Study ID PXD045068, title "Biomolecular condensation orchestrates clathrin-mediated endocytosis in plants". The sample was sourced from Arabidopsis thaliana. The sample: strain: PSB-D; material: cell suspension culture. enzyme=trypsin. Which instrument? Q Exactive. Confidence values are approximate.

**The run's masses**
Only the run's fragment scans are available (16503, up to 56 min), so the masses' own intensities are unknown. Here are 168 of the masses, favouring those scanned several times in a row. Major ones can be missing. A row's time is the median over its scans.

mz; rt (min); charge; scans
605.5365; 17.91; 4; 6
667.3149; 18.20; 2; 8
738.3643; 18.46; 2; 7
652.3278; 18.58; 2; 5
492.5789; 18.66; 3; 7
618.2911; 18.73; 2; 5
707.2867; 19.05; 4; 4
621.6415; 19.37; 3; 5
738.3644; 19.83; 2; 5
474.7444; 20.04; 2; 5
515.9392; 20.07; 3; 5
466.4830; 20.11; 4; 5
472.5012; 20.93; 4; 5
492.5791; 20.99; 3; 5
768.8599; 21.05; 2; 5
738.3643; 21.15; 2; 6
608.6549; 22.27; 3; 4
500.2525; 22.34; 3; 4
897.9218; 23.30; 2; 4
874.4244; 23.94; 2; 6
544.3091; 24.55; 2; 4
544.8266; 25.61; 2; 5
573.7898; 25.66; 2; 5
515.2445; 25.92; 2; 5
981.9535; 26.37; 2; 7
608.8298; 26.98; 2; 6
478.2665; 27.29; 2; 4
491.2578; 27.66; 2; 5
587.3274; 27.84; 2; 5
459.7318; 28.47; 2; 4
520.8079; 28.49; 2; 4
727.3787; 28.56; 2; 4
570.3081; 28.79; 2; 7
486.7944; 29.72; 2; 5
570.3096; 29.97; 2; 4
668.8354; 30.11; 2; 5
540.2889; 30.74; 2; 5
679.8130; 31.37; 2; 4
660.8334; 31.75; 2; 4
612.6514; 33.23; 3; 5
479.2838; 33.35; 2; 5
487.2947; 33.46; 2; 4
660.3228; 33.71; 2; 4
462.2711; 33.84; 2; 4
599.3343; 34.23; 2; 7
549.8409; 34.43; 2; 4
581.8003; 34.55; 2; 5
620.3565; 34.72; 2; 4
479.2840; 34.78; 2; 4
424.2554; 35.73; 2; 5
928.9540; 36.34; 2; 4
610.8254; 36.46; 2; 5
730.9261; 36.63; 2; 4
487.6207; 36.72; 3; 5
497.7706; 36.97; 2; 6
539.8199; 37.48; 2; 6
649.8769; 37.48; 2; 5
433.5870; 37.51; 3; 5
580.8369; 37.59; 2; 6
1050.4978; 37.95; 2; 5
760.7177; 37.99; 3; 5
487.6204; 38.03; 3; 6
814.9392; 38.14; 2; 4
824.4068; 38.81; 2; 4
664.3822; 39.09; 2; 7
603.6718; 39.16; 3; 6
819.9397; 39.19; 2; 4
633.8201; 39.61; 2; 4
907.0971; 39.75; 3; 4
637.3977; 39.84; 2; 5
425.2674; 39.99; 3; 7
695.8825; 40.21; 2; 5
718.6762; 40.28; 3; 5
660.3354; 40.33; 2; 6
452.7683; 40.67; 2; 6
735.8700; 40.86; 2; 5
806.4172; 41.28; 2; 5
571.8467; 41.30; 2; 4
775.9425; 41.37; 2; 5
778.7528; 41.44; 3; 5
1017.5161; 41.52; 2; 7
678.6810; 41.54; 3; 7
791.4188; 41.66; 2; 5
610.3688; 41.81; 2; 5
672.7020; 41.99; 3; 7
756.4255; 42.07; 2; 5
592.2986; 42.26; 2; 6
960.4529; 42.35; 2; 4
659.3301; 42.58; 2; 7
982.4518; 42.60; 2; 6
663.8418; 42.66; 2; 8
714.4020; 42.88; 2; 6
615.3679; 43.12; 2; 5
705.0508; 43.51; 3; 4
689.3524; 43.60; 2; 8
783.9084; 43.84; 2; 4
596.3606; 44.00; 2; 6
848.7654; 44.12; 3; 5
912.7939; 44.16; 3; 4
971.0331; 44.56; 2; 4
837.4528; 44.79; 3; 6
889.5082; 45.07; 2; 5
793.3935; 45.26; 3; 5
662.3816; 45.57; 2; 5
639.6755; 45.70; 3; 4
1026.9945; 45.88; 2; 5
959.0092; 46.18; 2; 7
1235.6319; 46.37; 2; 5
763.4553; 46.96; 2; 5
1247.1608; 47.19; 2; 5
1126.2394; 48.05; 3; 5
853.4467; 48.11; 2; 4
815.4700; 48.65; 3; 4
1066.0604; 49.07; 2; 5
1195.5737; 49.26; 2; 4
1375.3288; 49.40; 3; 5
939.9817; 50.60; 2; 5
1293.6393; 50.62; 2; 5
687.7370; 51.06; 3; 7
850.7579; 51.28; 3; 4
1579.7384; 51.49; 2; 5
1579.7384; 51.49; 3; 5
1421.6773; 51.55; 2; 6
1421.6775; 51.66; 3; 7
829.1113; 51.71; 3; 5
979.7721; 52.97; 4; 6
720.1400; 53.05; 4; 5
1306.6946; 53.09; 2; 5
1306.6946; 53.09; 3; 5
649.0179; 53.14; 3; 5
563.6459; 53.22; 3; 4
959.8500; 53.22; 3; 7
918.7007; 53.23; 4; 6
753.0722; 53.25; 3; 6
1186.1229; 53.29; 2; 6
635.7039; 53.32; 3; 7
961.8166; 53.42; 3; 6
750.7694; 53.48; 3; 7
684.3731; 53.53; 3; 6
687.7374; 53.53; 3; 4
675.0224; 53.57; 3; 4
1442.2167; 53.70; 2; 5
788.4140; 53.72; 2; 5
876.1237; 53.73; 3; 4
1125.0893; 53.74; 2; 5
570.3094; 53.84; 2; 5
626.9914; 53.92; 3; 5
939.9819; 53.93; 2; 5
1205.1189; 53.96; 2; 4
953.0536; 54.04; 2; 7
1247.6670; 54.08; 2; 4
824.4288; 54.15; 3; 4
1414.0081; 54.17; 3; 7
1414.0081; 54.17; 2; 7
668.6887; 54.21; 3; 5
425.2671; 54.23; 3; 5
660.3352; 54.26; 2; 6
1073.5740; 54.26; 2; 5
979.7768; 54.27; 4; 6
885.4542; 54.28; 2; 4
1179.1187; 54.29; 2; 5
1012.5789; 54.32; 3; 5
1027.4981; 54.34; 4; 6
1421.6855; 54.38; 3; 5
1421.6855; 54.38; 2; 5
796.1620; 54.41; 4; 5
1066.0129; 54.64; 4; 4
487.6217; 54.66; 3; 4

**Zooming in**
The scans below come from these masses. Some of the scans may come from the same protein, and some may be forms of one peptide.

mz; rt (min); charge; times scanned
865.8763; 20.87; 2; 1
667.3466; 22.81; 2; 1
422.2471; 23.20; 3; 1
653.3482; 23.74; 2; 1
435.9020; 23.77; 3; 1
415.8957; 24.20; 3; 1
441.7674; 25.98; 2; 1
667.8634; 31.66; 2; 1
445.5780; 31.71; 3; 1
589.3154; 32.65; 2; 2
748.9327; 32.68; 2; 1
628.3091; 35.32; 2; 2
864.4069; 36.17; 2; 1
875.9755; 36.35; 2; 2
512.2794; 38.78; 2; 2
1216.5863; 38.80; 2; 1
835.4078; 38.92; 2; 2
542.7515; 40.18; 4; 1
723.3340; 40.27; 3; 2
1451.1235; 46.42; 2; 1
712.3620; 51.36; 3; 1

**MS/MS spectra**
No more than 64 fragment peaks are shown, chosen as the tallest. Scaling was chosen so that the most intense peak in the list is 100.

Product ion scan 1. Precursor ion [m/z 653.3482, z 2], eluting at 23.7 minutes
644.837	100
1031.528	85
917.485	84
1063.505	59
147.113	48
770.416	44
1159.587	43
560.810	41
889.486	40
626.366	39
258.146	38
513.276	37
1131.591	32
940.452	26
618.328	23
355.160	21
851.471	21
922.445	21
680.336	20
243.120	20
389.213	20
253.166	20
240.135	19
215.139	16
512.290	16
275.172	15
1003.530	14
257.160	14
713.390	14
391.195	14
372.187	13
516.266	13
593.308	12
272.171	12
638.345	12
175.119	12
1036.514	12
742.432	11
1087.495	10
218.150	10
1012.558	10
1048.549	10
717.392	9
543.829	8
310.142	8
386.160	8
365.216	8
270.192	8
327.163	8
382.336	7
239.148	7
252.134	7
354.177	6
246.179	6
Ions assigned:
644.837  p-NH3^2
1031.528  b9
917.485  b8
147.113  y1
770.416  b7
1159.587  b10
889.486  a8
626.366  b5
258.146  y2-NH3
513.276  b4
1131.591  a10
922.445  y8
680.336  y6
389.213  y3
253.166  b2-NH3
275.172  y2
1003.530  a9
257.160  y2-H2O
713.390  b6
372.187  y3-NH3
516.266  b9^2
593.308  y5
1036.514  y9
270.192  b2
Candidate: LRNEISGFNQK
Estimated probability: 0.99
Other contenders: none close
From: F2J6.11 protein (F2J6.11, Q9MA70)

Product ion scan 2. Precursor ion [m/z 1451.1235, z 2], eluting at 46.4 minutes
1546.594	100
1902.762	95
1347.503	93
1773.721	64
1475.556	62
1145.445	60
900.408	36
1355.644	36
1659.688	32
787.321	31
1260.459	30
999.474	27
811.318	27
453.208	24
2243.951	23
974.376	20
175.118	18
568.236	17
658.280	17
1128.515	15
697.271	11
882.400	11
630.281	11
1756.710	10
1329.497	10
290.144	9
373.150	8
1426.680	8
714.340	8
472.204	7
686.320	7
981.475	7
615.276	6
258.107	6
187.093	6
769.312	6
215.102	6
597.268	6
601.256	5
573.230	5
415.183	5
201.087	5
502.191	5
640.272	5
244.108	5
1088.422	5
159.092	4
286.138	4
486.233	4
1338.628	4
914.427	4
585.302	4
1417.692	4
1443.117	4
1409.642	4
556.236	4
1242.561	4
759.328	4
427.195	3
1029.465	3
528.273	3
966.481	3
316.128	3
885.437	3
Ions assigned:
1546.594  y13
1902.762  y16
1347.503  y11
1773.721  y15
1475.556  y12
1145.445  y9
900.408  b8
1355.644  b12
1659.688  y14
787.321  b7
1260.459  y10
999.474  b9
811.318  y6
453.208  y3
2243.951  y19
974.376  y7
175.118  y1
568.236  y4
658.280  b6
1128.515  b10
697.271  y5
882.400  b8-H2O
630.281  a6
1756.710  y15-NH3
1329.497  y11-H2O
290.144  y2
373.150  internal-EGW
1426.680  b13
472.204  b5
981.475  b9-H2O
258.107  internal-AEG
769.312  b7-H2O
215.102  b2
415.183  b4
201.087  internal-AE
502.191  internal-EGWE
640.272  b6-H2O
244.108  internal-GW
1088.422  y8
159.092  Imm-W
286.138  b3
486.233  internal-GWEL
1338.628  b12-NH3
1409.642  b13-NH3
1242.561  b11
759.328  a7
316.128  internal-WE
Candidate: DVAEGWELVENLAQSDGNYNEDYDR
Estimated probability: 0.99
Other contenders: none close
From: F2J6.11 protein (F2J6.11, Q9MA70) (or a close relative)

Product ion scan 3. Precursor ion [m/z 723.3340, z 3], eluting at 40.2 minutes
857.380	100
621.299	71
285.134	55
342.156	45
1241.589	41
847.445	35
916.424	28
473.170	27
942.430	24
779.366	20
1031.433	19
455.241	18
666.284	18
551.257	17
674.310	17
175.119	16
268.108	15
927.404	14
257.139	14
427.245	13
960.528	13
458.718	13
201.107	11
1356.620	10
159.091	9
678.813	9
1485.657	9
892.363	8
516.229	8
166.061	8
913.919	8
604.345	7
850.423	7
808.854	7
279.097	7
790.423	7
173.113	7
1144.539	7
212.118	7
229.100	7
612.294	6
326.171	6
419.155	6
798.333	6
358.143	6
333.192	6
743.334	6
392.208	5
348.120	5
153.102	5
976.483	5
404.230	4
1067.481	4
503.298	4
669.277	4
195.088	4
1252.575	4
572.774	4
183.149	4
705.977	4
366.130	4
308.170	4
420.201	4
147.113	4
Ions assigned:
857.380  y14^2
621.299  y10^2
285.134  b2
342.156  b3
1241.589  y10
916.424  y7
473.170  internal-PMED
942.430  y16^2
779.366  y6
455.241  b4
666.284  y5
551.257  y4
674.310  y17^3
175.119  y1
927.404  b8
257.139  a2
427.245  a4
458.718  y7^2
201.107  internal-PM-CO
1356.620  y11
678.813  y11^2
1485.657  y12
516.229  y8^2
913.919  y15^2
808.854  y13^2
1144.539  y9
229.100  internal-PM
612.294  y10-H2O^2
326.171  internal-DPL
358.143  internal-PME
743.334  y12^2
195.088  internal-HG
1252.575  b11
572.774  y9^2
308.170  internal-HGL
Candidate: FHGLPMEDPLDHLDNFDR
Estimated probability: 0.99
Other contenders: none close
From: F2J6.11 protein (F2J6.11, Q9MA70)

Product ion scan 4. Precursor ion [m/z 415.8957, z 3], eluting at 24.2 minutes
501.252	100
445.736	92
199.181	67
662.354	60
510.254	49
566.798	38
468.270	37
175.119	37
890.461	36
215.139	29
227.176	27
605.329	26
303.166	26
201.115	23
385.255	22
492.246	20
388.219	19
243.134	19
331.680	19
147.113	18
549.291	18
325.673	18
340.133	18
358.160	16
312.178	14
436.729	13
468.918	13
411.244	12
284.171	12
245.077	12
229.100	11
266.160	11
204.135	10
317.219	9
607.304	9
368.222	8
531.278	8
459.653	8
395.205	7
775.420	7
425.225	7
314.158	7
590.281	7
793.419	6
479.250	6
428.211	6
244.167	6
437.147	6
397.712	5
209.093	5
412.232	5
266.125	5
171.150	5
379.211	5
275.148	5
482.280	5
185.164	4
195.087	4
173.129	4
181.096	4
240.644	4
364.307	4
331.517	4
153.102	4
Ions assigned:
501.252  y9-H2O^2
445.736  y8^2
199.181  a2
662.354  y6
510.254  y9^2
566.798  y10^2
468.270  y4
175.119  y1
890.461  y8
215.139  internal-LE-CO
227.176  b2
605.329  y5
303.166  y5^2
388.219  y7^2
243.134  internal-LE
331.680  y6^2
358.160  internal-LED
312.178  y2
436.729  y8-H2O^2
411.244  y3
245.077  internal-ED
775.420  y7
195.087  internal-GH
Candidate: ILEDIGHGVHR
Estimated probability: 0.99
Other contenders: none close
From: RING-type E3 ubiquitin transferase (AT9943_LOCUS9476, A0A7G2EGB7)

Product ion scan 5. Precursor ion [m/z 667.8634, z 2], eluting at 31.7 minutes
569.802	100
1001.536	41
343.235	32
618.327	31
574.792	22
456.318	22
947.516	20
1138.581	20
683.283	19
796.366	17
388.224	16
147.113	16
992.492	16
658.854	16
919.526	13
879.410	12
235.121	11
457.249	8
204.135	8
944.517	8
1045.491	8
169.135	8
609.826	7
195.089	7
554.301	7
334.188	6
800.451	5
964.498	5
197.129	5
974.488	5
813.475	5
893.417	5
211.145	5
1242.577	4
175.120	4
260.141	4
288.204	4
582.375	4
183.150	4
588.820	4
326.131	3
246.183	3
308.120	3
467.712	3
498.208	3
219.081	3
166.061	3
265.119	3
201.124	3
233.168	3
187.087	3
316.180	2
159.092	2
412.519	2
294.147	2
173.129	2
Ions assigned:
569.802  y10^2
1001.536  y9
343.235  y3
618.327  y11^2
456.318  y4
147.113  y1
992.492  b9
658.854  p-H2O^2
879.410  b8
235.121  internal-PH
944.517  y8
169.135  a2
195.089  internal-HG
334.188  b3
964.498  a9
197.129  b2
974.488  b9-H2O
813.475  y7
211.145  internal-LP
183.150  internal-LP-CO
326.131  internal-HGM
246.183  y2
316.180  b3-H2O
Candidate: VPHGMLEDLPVK
Estimated probability: 0.99
Other contenders: none close
From: F2J6.11 protein (F2J6.11, Q9MA70)

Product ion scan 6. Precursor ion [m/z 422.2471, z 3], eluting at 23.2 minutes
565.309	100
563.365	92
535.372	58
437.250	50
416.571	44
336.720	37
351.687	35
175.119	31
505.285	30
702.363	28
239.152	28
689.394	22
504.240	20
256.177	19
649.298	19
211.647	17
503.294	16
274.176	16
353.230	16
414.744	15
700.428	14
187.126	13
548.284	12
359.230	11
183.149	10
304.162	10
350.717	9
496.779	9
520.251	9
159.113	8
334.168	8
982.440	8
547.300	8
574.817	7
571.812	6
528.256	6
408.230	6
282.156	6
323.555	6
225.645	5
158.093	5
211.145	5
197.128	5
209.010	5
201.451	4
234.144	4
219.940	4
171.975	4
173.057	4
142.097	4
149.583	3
Ions assigned:
565.309  y4
563.365  b5
535.372  a5
437.250  y3
416.571  p-NH3^3
351.687  y5^2
175.119  y1
505.285  y8^2
702.363  y5
239.152  b2-NH3
256.177  b2
353.230  b3
414.744  b7^2
700.428  b6
548.284  y4-NH3
183.149  internal-PL-CO
350.717  b6^2
547.300  y4-H2O
574.817  y9-NH3^2
528.256  internal-HQYV
408.230  y6^2
225.645  b4^2
158.093  y1-NH3
211.145  internal-PL
Candidate: VRPPLHQYVR
Estimated probability: 0.99
Other contenders: none close
From: Regulator of nonsense transcripts UPF2 (UPF2, F4IUX6)

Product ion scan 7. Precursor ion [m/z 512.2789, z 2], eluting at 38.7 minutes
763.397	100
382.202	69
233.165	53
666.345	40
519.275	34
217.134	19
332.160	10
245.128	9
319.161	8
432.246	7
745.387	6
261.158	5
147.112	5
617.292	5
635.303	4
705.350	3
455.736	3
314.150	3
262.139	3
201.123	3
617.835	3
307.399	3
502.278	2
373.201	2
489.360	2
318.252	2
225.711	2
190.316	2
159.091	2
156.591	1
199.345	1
Ions assigned:
763.397  y7
382.202  y7^2
233.165  a2
666.345  y6
519.275  y5
217.134  internal-FP-CO
332.160  internal-PFS
245.128  internal-FP
319.161  y3
432.246  y4
745.387  y7-H2O
261.158  b2
147.112  y1
617.292  internal-PFSLGD
455.736  y8^2
314.150  internal-PFS-H2O
262.139  y2
201.123  internal-SL
373.201  y7-H2O^2
Candidate: LFPFSLGDK
Estimated probability: 0.99
Other contenders: none close
From: F2J6.11 protein (F2J6.11, Q9MA70)

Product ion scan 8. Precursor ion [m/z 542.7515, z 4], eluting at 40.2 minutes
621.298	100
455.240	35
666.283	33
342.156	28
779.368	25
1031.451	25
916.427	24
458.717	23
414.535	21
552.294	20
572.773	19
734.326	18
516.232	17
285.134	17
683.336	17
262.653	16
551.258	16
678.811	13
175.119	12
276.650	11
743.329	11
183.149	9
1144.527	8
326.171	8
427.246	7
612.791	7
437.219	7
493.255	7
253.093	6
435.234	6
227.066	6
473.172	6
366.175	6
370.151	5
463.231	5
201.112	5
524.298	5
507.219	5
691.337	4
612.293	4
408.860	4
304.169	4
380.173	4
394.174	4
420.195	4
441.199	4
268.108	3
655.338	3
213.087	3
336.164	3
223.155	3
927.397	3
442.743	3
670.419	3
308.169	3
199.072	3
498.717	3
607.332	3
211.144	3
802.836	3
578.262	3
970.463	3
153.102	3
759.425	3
The same neutral mass as scan 3, at another charge and at about the same time. Recurring here: scan 3's y7, y7^2, y8^2, y9, y9^2, y10^2, y11^2 and y12^2.
Ions assigned:
621.298  y10^2
455.240  b4
666.283  y5
342.156  b3
779.368  y6
1031.451  y8
916.427  y7
458.717  y7^2
414.535  y10^3
552.294  b5
572.773  y9^2
734.326  y12-H2O^2
516.232  y8^2
285.134  b2
683.336  b6
551.258  y4
678.811  y11^2
175.119  y1
276.650  b5^2
743.329  y12^2
183.149  internal-LP-CO
1144.527  y9
326.171  internal-DPL
427.246  a4
612.791  y10-NH3^2
437.219  y3
253.093  internal-DH
473.172  internal-PMED
366.175  internal-LDH
463.231  internal-PLDH
524.298  a5
691.337  internal-PLDHLD
612.293  y10-H2O^2
441.199  internal-DPLD
655.338  a6
213.087  internal-DP
927.397  b8
308.169  internal-HGL
211.144  internal-LP
Candidate: FHGLPMEDPLDHLDNFDR
Estimated probability: 0.99
Other contenders: none close
From: F2J6.11 protein (F2J6.11, Q9MA70)

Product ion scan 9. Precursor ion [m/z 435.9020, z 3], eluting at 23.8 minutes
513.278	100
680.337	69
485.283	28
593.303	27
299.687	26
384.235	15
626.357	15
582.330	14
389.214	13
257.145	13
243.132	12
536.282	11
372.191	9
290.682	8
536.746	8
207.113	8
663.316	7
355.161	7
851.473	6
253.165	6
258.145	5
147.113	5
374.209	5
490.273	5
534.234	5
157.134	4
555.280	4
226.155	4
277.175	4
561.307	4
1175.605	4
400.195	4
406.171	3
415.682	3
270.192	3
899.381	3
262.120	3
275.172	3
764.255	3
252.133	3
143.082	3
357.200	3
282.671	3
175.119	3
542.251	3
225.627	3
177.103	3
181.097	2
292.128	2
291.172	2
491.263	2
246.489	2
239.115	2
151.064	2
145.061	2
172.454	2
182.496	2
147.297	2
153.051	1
Same neutral mass as scan 1, at another charge and at about the same time. The peaks in common include scan 1's b2, b4, b5, y1, y2, y3, y5 and y6.
Ions assigned:
513.278  b4
680.337  y6
485.283  a4
593.303  y5
384.235  b3
626.357  b5
389.214  y3
257.145  b4^2
243.132  internal-EI
536.282  y4
372.191  y3-NH3
663.316  y6-NH3
253.165  b2-NH3
258.145  y2-NH3
147.113  y1
400.195  internal-RNE
406.171  internal-SGFN
270.192  b2
262.120  internal-FN
275.172  y2
357.200  b6^2
292.128  internal-SGF
145.061  internal-SG
Candidate: LRNEISGFNQK
Estimated probability: 0.99
Other contenders: none close
From: F2J6.11 protein (F2J6.11, Q9MA70)

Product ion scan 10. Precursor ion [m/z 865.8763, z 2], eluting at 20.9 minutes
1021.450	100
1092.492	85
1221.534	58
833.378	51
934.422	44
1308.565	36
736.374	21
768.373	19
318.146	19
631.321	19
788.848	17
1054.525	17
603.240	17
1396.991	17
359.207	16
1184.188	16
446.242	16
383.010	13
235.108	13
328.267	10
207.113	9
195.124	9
Ions assigned:
1021.450  y10
1092.492  y11
1221.534  y12
833.378  y8
934.422  y9
1308.565  y13
318.146  b3-H2O
631.321  y6
359.207  y3
446.242  y4
235.108  b2
207.113  a2
Candidate: FSTSSEASTSDANSPSR
Estimated probability: 0.99
Other contenders: none close
From: RING-type E3 ubiquitin transferase (AT9943_LOCUS9476, A0A7G2EGB7)

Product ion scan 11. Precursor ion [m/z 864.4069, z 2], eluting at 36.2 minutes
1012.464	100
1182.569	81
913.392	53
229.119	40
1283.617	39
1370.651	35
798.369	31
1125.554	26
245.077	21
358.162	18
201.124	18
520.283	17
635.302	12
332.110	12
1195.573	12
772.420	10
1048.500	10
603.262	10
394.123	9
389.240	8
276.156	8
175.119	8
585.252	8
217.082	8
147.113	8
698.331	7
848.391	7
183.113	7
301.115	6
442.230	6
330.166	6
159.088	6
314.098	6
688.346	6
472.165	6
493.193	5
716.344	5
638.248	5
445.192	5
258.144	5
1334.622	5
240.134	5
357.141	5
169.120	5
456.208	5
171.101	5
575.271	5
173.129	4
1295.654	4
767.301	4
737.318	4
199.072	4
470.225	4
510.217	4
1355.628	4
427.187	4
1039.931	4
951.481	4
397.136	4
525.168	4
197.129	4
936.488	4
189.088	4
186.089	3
Ions assigned:
1012.464  y8
1182.569  y10
913.392  y7
229.119  b2
1283.617  y11
1370.651  y12
798.369  y6
1125.554  y9
245.077  internal-DE
358.162  b3
201.124  a2
520.283  y4
635.302  y5
332.110  internal-DES
603.262  b6
394.123  internal-DYD
389.240  y3
276.156  y2
585.252  b6-H2O
217.082  internal-ES
147.113  y1
698.331  b7-H2O
330.166  a3
314.098  internal-DES-H2O
688.346  a7
493.193  internal-VDYD
716.344  b7
445.192  b4
258.144  y2-H2O
575.271  a6
199.072  internal-ES-H2O
427.187  b4-H2O
525.168  internal-DYDM
189.088  internal-ST
Candidate: LDESTGIVDYDMLEK
Estimated probability: 0.99
Other contenders: none close
From: Serine hydroxymethyltransferase 3, chloroplastic (SHM3, Q94JQ3)

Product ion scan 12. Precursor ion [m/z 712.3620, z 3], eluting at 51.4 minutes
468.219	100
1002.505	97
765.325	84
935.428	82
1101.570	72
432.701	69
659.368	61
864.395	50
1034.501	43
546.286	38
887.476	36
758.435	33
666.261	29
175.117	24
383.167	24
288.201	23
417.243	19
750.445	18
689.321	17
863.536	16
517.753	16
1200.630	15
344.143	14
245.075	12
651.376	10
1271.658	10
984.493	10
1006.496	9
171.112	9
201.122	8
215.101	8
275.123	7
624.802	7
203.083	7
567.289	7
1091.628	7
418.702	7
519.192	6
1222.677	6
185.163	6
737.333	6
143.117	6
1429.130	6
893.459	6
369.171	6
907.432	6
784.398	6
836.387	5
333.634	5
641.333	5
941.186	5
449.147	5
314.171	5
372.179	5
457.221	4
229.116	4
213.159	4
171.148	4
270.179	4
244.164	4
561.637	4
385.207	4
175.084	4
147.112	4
Ions assigned:
468.219  b8^2
1002.505  y8
765.325  b6
935.428  b8
1101.570  y9
432.701  b7^2
659.368  y5
864.395  b7
1034.501  b9
546.286  y4
887.476  y7
758.435  y6
666.261  b5
175.117  y1
383.167  b6^2
288.201  y2
417.243  y3
689.321  b12^2
517.753  b9^2
1200.630  y10
344.143  internal-VDE
245.075  internal-DE
984.493  y8-H2O
171.112  internal-VA
201.122  internal-EV-CO
215.101  internal-VD
275.123  b2
624.802  b11^2
567.289  b10^2
519.192  b4
185.163  internal-VL-CO
737.333  a6
143.117  internal-VA-CO
907.432  a8
333.634  b5^2
314.171  internal-VVD
229.116  internal-EV
213.159  internal-VL
270.179  internal-VVA
385.207  internal-AVVD
Candidate: HHDEFVVAVVDEVLEEIR
Estimated probability: 0.99
Other contenders: none close
From: Regulator of nonsense transcripts UPF2 (UPF2, F4IUX6)

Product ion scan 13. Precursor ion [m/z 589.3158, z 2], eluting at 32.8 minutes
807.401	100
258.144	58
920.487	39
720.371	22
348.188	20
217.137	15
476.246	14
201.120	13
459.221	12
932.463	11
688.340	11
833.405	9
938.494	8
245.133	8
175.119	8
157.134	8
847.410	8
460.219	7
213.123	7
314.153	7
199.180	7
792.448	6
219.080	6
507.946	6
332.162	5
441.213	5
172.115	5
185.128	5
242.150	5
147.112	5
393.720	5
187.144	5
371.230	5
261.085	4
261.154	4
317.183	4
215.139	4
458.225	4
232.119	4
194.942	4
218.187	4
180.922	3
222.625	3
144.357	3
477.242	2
Ions assigned:
807.401  y7
258.144  b3
920.487  y8
720.371  y6
348.188  y3
217.137  internal-MI-CO
476.246  y4
459.221  y4-NH3
245.133  internal-MI
460.219  internal-SMIQ
314.153  internal-ISM-H2O
219.080  internal-SM
332.162  internal-ISM
242.150  internal-IQ
147.112  y1
371.230  b4
261.154  y2
Candidate: SGLISMIQSNK
Estimated probability: 0.99
Other contenders: none close
From: F2J6.11 protein (F2J6.11, Q9MA70)

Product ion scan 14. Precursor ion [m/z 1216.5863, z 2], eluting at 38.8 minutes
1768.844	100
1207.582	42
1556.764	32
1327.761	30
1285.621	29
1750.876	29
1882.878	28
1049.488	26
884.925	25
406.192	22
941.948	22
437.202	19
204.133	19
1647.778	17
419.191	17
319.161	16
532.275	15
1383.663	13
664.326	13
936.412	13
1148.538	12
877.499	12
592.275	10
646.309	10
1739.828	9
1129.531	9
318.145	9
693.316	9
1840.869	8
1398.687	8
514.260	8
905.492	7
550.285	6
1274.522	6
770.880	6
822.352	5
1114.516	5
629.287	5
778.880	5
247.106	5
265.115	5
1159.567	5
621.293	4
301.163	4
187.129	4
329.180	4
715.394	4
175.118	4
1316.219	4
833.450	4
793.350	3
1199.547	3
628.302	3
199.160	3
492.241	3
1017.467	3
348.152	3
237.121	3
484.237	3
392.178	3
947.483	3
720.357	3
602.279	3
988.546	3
Ions assigned:
1768.844  y16
1207.582  p-H2O^2
1556.764  y14
1285.621  y11
1882.878  y17
1049.488  y9
884.925  y16^2
406.192  y4
941.948  y17^2
437.202  b4
204.133  y2
419.191  b4-H2O
319.161  y3
532.275  b5-H2O
1383.663  b13
664.326  b6
936.412  y8
1148.538  y10
592.275  y5
646.309  b6-H2O
1739.828  b16
1129.531  b11-H2O
318.145  b3-H2O
693.316  y6
1398.687  y12
550.285  b5
822.352  y7
778.880  y14^2
247.106  internal-TY-H2O
265.115  internal-TY
621.293  internal-PDGTIH
329.180  internal-TLN
492.241  internal-YTLN
1017.467  b10-NH3
237.121  internal-TY-CO
484.237  internal-PDGTI
Candidate: ATYTLNPDGTIHVLNETWSN[+0.9840]GK
Estimated probability: 0.99
Other contenders: none close
From: Temperature-induced lipocalin-1 (TIL, Q9FGT8)

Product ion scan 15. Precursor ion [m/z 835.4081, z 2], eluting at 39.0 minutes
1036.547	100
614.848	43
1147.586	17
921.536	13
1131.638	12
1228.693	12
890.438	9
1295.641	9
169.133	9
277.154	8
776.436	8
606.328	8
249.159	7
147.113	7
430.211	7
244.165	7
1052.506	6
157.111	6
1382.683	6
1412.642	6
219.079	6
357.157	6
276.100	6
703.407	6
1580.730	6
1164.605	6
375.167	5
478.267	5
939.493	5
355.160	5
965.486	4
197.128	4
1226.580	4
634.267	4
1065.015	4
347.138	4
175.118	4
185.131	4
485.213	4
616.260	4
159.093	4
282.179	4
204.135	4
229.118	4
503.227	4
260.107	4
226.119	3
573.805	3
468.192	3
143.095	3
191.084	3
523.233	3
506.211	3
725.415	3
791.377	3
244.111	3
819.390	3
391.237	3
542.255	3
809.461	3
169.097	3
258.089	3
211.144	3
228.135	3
Ions assigned:
1036.547  y9
1147.586  y10-NH3
1295.641  y11
776.436  y7
606.328  y5
147.113  y1
1382.683  y12
219.079  internal-MS
357.157  b4-H2O
276.100  internal-GMS
1164.605  y10
375.167  b4
478.267  y4
939.493  y8
634.267  b6
347.138  internal-SMQ
616.260  b6-H2O
260.107  internal-MQ
226.119  internal-QP
573.805  y10-H2O^2
191.084  internal-MS-CO
506.211  b5
391.237  y3
258.089  internal-GMS-H2O
Candidate: VGMSMQPYGIQSMLK
Estimated probability: 0.99
Other contenders: none close
From: T-complex protein 1 subunit theta (CCT8, Q94K05)

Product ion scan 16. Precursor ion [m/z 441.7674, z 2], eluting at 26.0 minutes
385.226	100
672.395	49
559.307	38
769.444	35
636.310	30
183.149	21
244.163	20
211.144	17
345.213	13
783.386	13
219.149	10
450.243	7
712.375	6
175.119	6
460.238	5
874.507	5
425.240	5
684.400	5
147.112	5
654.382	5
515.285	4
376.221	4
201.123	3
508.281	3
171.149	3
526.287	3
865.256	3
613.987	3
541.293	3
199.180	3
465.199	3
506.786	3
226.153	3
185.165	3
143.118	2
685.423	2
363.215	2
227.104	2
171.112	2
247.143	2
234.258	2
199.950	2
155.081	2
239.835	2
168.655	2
Ions assigned:
385.226  y7^2
672.395  y6
559.307  y5
769.444  y7
183.149  a2
244.163  y2
211.144  b2
345.213  y3
460.238  y4
425.240  internal-PLVD
147.112  y1
654.382  y6-H2O
376.221  y7-H2O^2
526.287  internal-PLVDT
541.293  y5-H2O
226.153  y2-H2O
Candidate: IPLVDTPK
Estimated probability: 0.99
Other contenders: none close
From: F2J6.11 protein (F2J6.11, Q9MA70)

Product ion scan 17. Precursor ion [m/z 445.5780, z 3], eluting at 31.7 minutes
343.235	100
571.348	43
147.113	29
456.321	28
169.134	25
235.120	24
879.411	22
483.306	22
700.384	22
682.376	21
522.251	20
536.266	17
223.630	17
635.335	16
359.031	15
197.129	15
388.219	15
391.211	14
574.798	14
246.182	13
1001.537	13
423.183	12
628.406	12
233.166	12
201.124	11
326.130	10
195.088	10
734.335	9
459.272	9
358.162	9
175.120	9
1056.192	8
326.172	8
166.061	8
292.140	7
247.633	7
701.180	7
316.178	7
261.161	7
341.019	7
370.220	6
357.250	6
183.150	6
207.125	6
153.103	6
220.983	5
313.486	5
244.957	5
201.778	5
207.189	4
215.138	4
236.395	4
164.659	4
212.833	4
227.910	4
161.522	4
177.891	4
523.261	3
The same neutral mass as scan 5, at another charge and at about the same time. Recurring here: that scan's b2, b8, y1, y2, y3, y4 and y9.
Ions assigned:
343.235  y3
571.348  y5
147.113  y1
456.321  y4
169.134  a2
235.120  internal-PH
879.411  b8
700.384  y6
682.376  y6-H2O
522.251  b5
536.266  b10-H2O^2
635.335  b6
197.129  b2
391.211  b4
246.182  y2
1001.537  y9
423.183  internal-PHGM
326.130  internal-HGM
195.088  internal-HG
358.162  internal-LED
326.172  internal-DLP
292.140  internal-PHG
316.178  b3-H2O
207.125  internal-PH-CO
Candidate: VPHGMLEDLPVK
Estimated probability: 0.99
Other contenders: none close
From: F2J6.11 protein (F2J6.11, Q9MA70)

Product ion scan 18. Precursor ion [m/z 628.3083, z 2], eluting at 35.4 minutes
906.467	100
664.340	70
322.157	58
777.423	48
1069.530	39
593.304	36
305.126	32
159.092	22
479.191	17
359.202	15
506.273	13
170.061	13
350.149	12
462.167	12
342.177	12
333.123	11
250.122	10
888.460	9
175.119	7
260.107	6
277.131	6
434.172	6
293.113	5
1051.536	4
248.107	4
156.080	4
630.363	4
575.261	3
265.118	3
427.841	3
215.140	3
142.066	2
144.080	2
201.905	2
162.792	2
Ions assigned:
906.467  y8
664.340  y6
322.157  a2
777.423  y7
1069.530  y9
593.304  y5
159.092  Imm-W
479.191  b3
359.202  y3
506.273  y4
350.149  b2
342.177  y3-NH3
888.460  y8-H2O
175.119  y1
293.113  internal-YE
265.118  internal-YE-CO
Candidate: WYEIASFPSR
Estimated probability: 0.99
Other contenders: none close
From: Temperature-induced lipocalin-1 (TIL, Q9FGT8)

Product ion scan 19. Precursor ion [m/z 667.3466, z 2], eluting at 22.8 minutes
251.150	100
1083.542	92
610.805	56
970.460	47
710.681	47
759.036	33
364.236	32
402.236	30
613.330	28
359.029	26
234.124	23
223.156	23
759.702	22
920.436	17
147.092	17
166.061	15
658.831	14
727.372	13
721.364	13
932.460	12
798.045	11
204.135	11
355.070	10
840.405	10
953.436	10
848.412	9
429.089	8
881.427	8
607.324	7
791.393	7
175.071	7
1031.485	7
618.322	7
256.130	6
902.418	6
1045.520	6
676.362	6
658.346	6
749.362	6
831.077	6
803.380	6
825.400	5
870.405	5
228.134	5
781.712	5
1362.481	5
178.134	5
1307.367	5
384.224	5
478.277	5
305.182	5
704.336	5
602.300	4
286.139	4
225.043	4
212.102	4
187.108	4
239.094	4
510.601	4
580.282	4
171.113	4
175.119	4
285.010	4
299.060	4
Ions assigned:
251.150  b2
1083.542  y10
610.805  y11^2
970.460  y9
364.236  b3
402.236  y4
613.330  y6
223.156  a2
658.831  p-NH3^2
727.372  y7
721.364  b6
932.460  b8
204.135  y2
953.436  y9-NH3
607.324  b5
256.130  internal-PTG
658.346  p-H2O^2
228.134  internal-IN
384.224  y4-H2O
478.277  b4
305.182  y3
704.336  b6-NH3
212.102  internal-NP
187.108  y2-NH3
Candidate: LHINENPNPTGK
Estimated probability: 0.99
Other contenders: none close
From: Protein MLN51 homolog (MLN51, Q93ZJ9)

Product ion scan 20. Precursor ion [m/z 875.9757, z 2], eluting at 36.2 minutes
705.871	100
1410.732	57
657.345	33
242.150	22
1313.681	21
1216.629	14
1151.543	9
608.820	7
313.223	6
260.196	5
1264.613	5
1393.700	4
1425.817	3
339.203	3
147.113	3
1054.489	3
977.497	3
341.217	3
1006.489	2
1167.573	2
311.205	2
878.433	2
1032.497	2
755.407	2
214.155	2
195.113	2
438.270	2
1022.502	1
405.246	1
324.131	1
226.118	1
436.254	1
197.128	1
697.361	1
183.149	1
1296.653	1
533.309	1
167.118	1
Ions assigned:
705.871  y12^2
1410.732  y12
657.345  y11^2
242.150  b3
1313.681  y11
1216.629  y10
608.820  y10^2
313.223  a4
260.196  y2
1393.700  y12-NH3
339.203  internal-PIQ
147.113  y1
341.217  b4
1006.489  y8
878.433  y7
755.407  y13^2
214.155  a3
195.113  internal-PP
438.270  b5
405.246  internal-PPPI
436.254  internal-PPIQ
197.128  internal-VP
697.361  y12-NH3^2
1296.653  y11-NH3
533.309  internal-PPPIQ
167.118  internal-PP-CO
Candidate: AGIVPPPIQNNNFEIK
Estimated probability: 0.99
Other contenders: none close
From: F2J6.11 protein (F2J6.11, Q9MA70)

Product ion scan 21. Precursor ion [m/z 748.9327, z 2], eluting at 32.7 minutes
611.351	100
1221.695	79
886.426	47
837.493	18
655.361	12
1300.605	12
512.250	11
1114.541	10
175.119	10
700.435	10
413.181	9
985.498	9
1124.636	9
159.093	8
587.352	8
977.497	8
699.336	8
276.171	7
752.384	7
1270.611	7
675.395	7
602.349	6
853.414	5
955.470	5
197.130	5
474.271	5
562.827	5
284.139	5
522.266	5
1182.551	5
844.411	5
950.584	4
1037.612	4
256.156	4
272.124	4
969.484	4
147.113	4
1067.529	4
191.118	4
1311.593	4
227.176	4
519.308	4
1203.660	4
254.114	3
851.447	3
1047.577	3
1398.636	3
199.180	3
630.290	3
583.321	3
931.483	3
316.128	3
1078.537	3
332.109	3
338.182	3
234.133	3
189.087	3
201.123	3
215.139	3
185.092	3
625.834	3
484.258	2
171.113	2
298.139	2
Ions assigned: no assignments
Candidate: unknown

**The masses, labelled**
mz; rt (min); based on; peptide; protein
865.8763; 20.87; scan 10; FSTSSEASTSDANSPSR; RING-type E3 ubiquitin transferase (A0A7G2EGB7)
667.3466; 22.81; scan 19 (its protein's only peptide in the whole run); LHINENPNPTGK; MLN51 (rests on one peptide)
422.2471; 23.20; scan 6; VRPPLHQYVR; UPF2
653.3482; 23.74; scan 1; LRNEISGFNQK; F2J6.11
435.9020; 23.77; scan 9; LRNEISGFNQK; F2J6.11
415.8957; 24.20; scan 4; ILEDIGHGVHR; RING-type E3 ubiquitin transferase (A0A7G2EGB7)
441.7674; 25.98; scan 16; IPLVDTPK; F2J6.11
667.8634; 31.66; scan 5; VPHGMLEDLPVK; F2J6.11
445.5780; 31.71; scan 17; VPHGMLEDLPVK; F2J6.11
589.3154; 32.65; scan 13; SGLISMIQSNK; F2J6.11
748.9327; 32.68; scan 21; unassigned; -
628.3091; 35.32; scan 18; WYEIASFPSR; TIL
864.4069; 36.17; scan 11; LDESTGIVDYDMLEK; SHM3
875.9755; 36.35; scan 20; AGIVPPPIQNNNFEIK; F2J6.11
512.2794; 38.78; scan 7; LFPFSLGDK; F2J6.11
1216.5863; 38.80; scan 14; ATYTLNPDGTIHVLNETWSN[+0.9840]GK; TIL
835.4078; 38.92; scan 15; VGMSMQPYGIQSMLK; CCT8
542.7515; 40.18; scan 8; FHGLPMEDPLDHLDNFDR; F2J6.11
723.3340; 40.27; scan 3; FHGLPMEDPLDHLDNFDR; F2J6.11
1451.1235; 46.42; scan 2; DVAEGWELVENLAQSDGNYNEDYDR; F2J6.11 (or a close relative)
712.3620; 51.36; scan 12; HHDEFVVAVVDEVLEEIR; UPF2

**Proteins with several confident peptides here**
- Scans 1, 2, 3, 5, 7, 8, 9, 13, 16, 17 and 20: 8 peptides of F2J6.11 protein (F2J6.11, Q9MA70). These scans cover residues 63-107, 126-134, 170-180, 237-261, 541-548 and 588-599 of its 823 residues. 1 of the peptides could also come from a close relative.
- Scans 4 and 10: 2 peptides of RING-type E3 ubiquitin transferase (AT9943_LOCUS9476, A0A7G2EGB7). These scans cover residues 980-996 and 1063-1073 of its 2238 residues.
- Scans 6 and 12: 2 peptides of Regulator of nonsense transcripts UPF2 (UPF2, F4IUX6). These scans cover residues 665-674 and 733-750 of its 1181 residues.
- Scans 14 and 18: 2 peptides of Temperature-induced lipocalin-1 (TIL, Q9FGT8). These scans cover residues 22-31 and 42-63 of its 186 residues.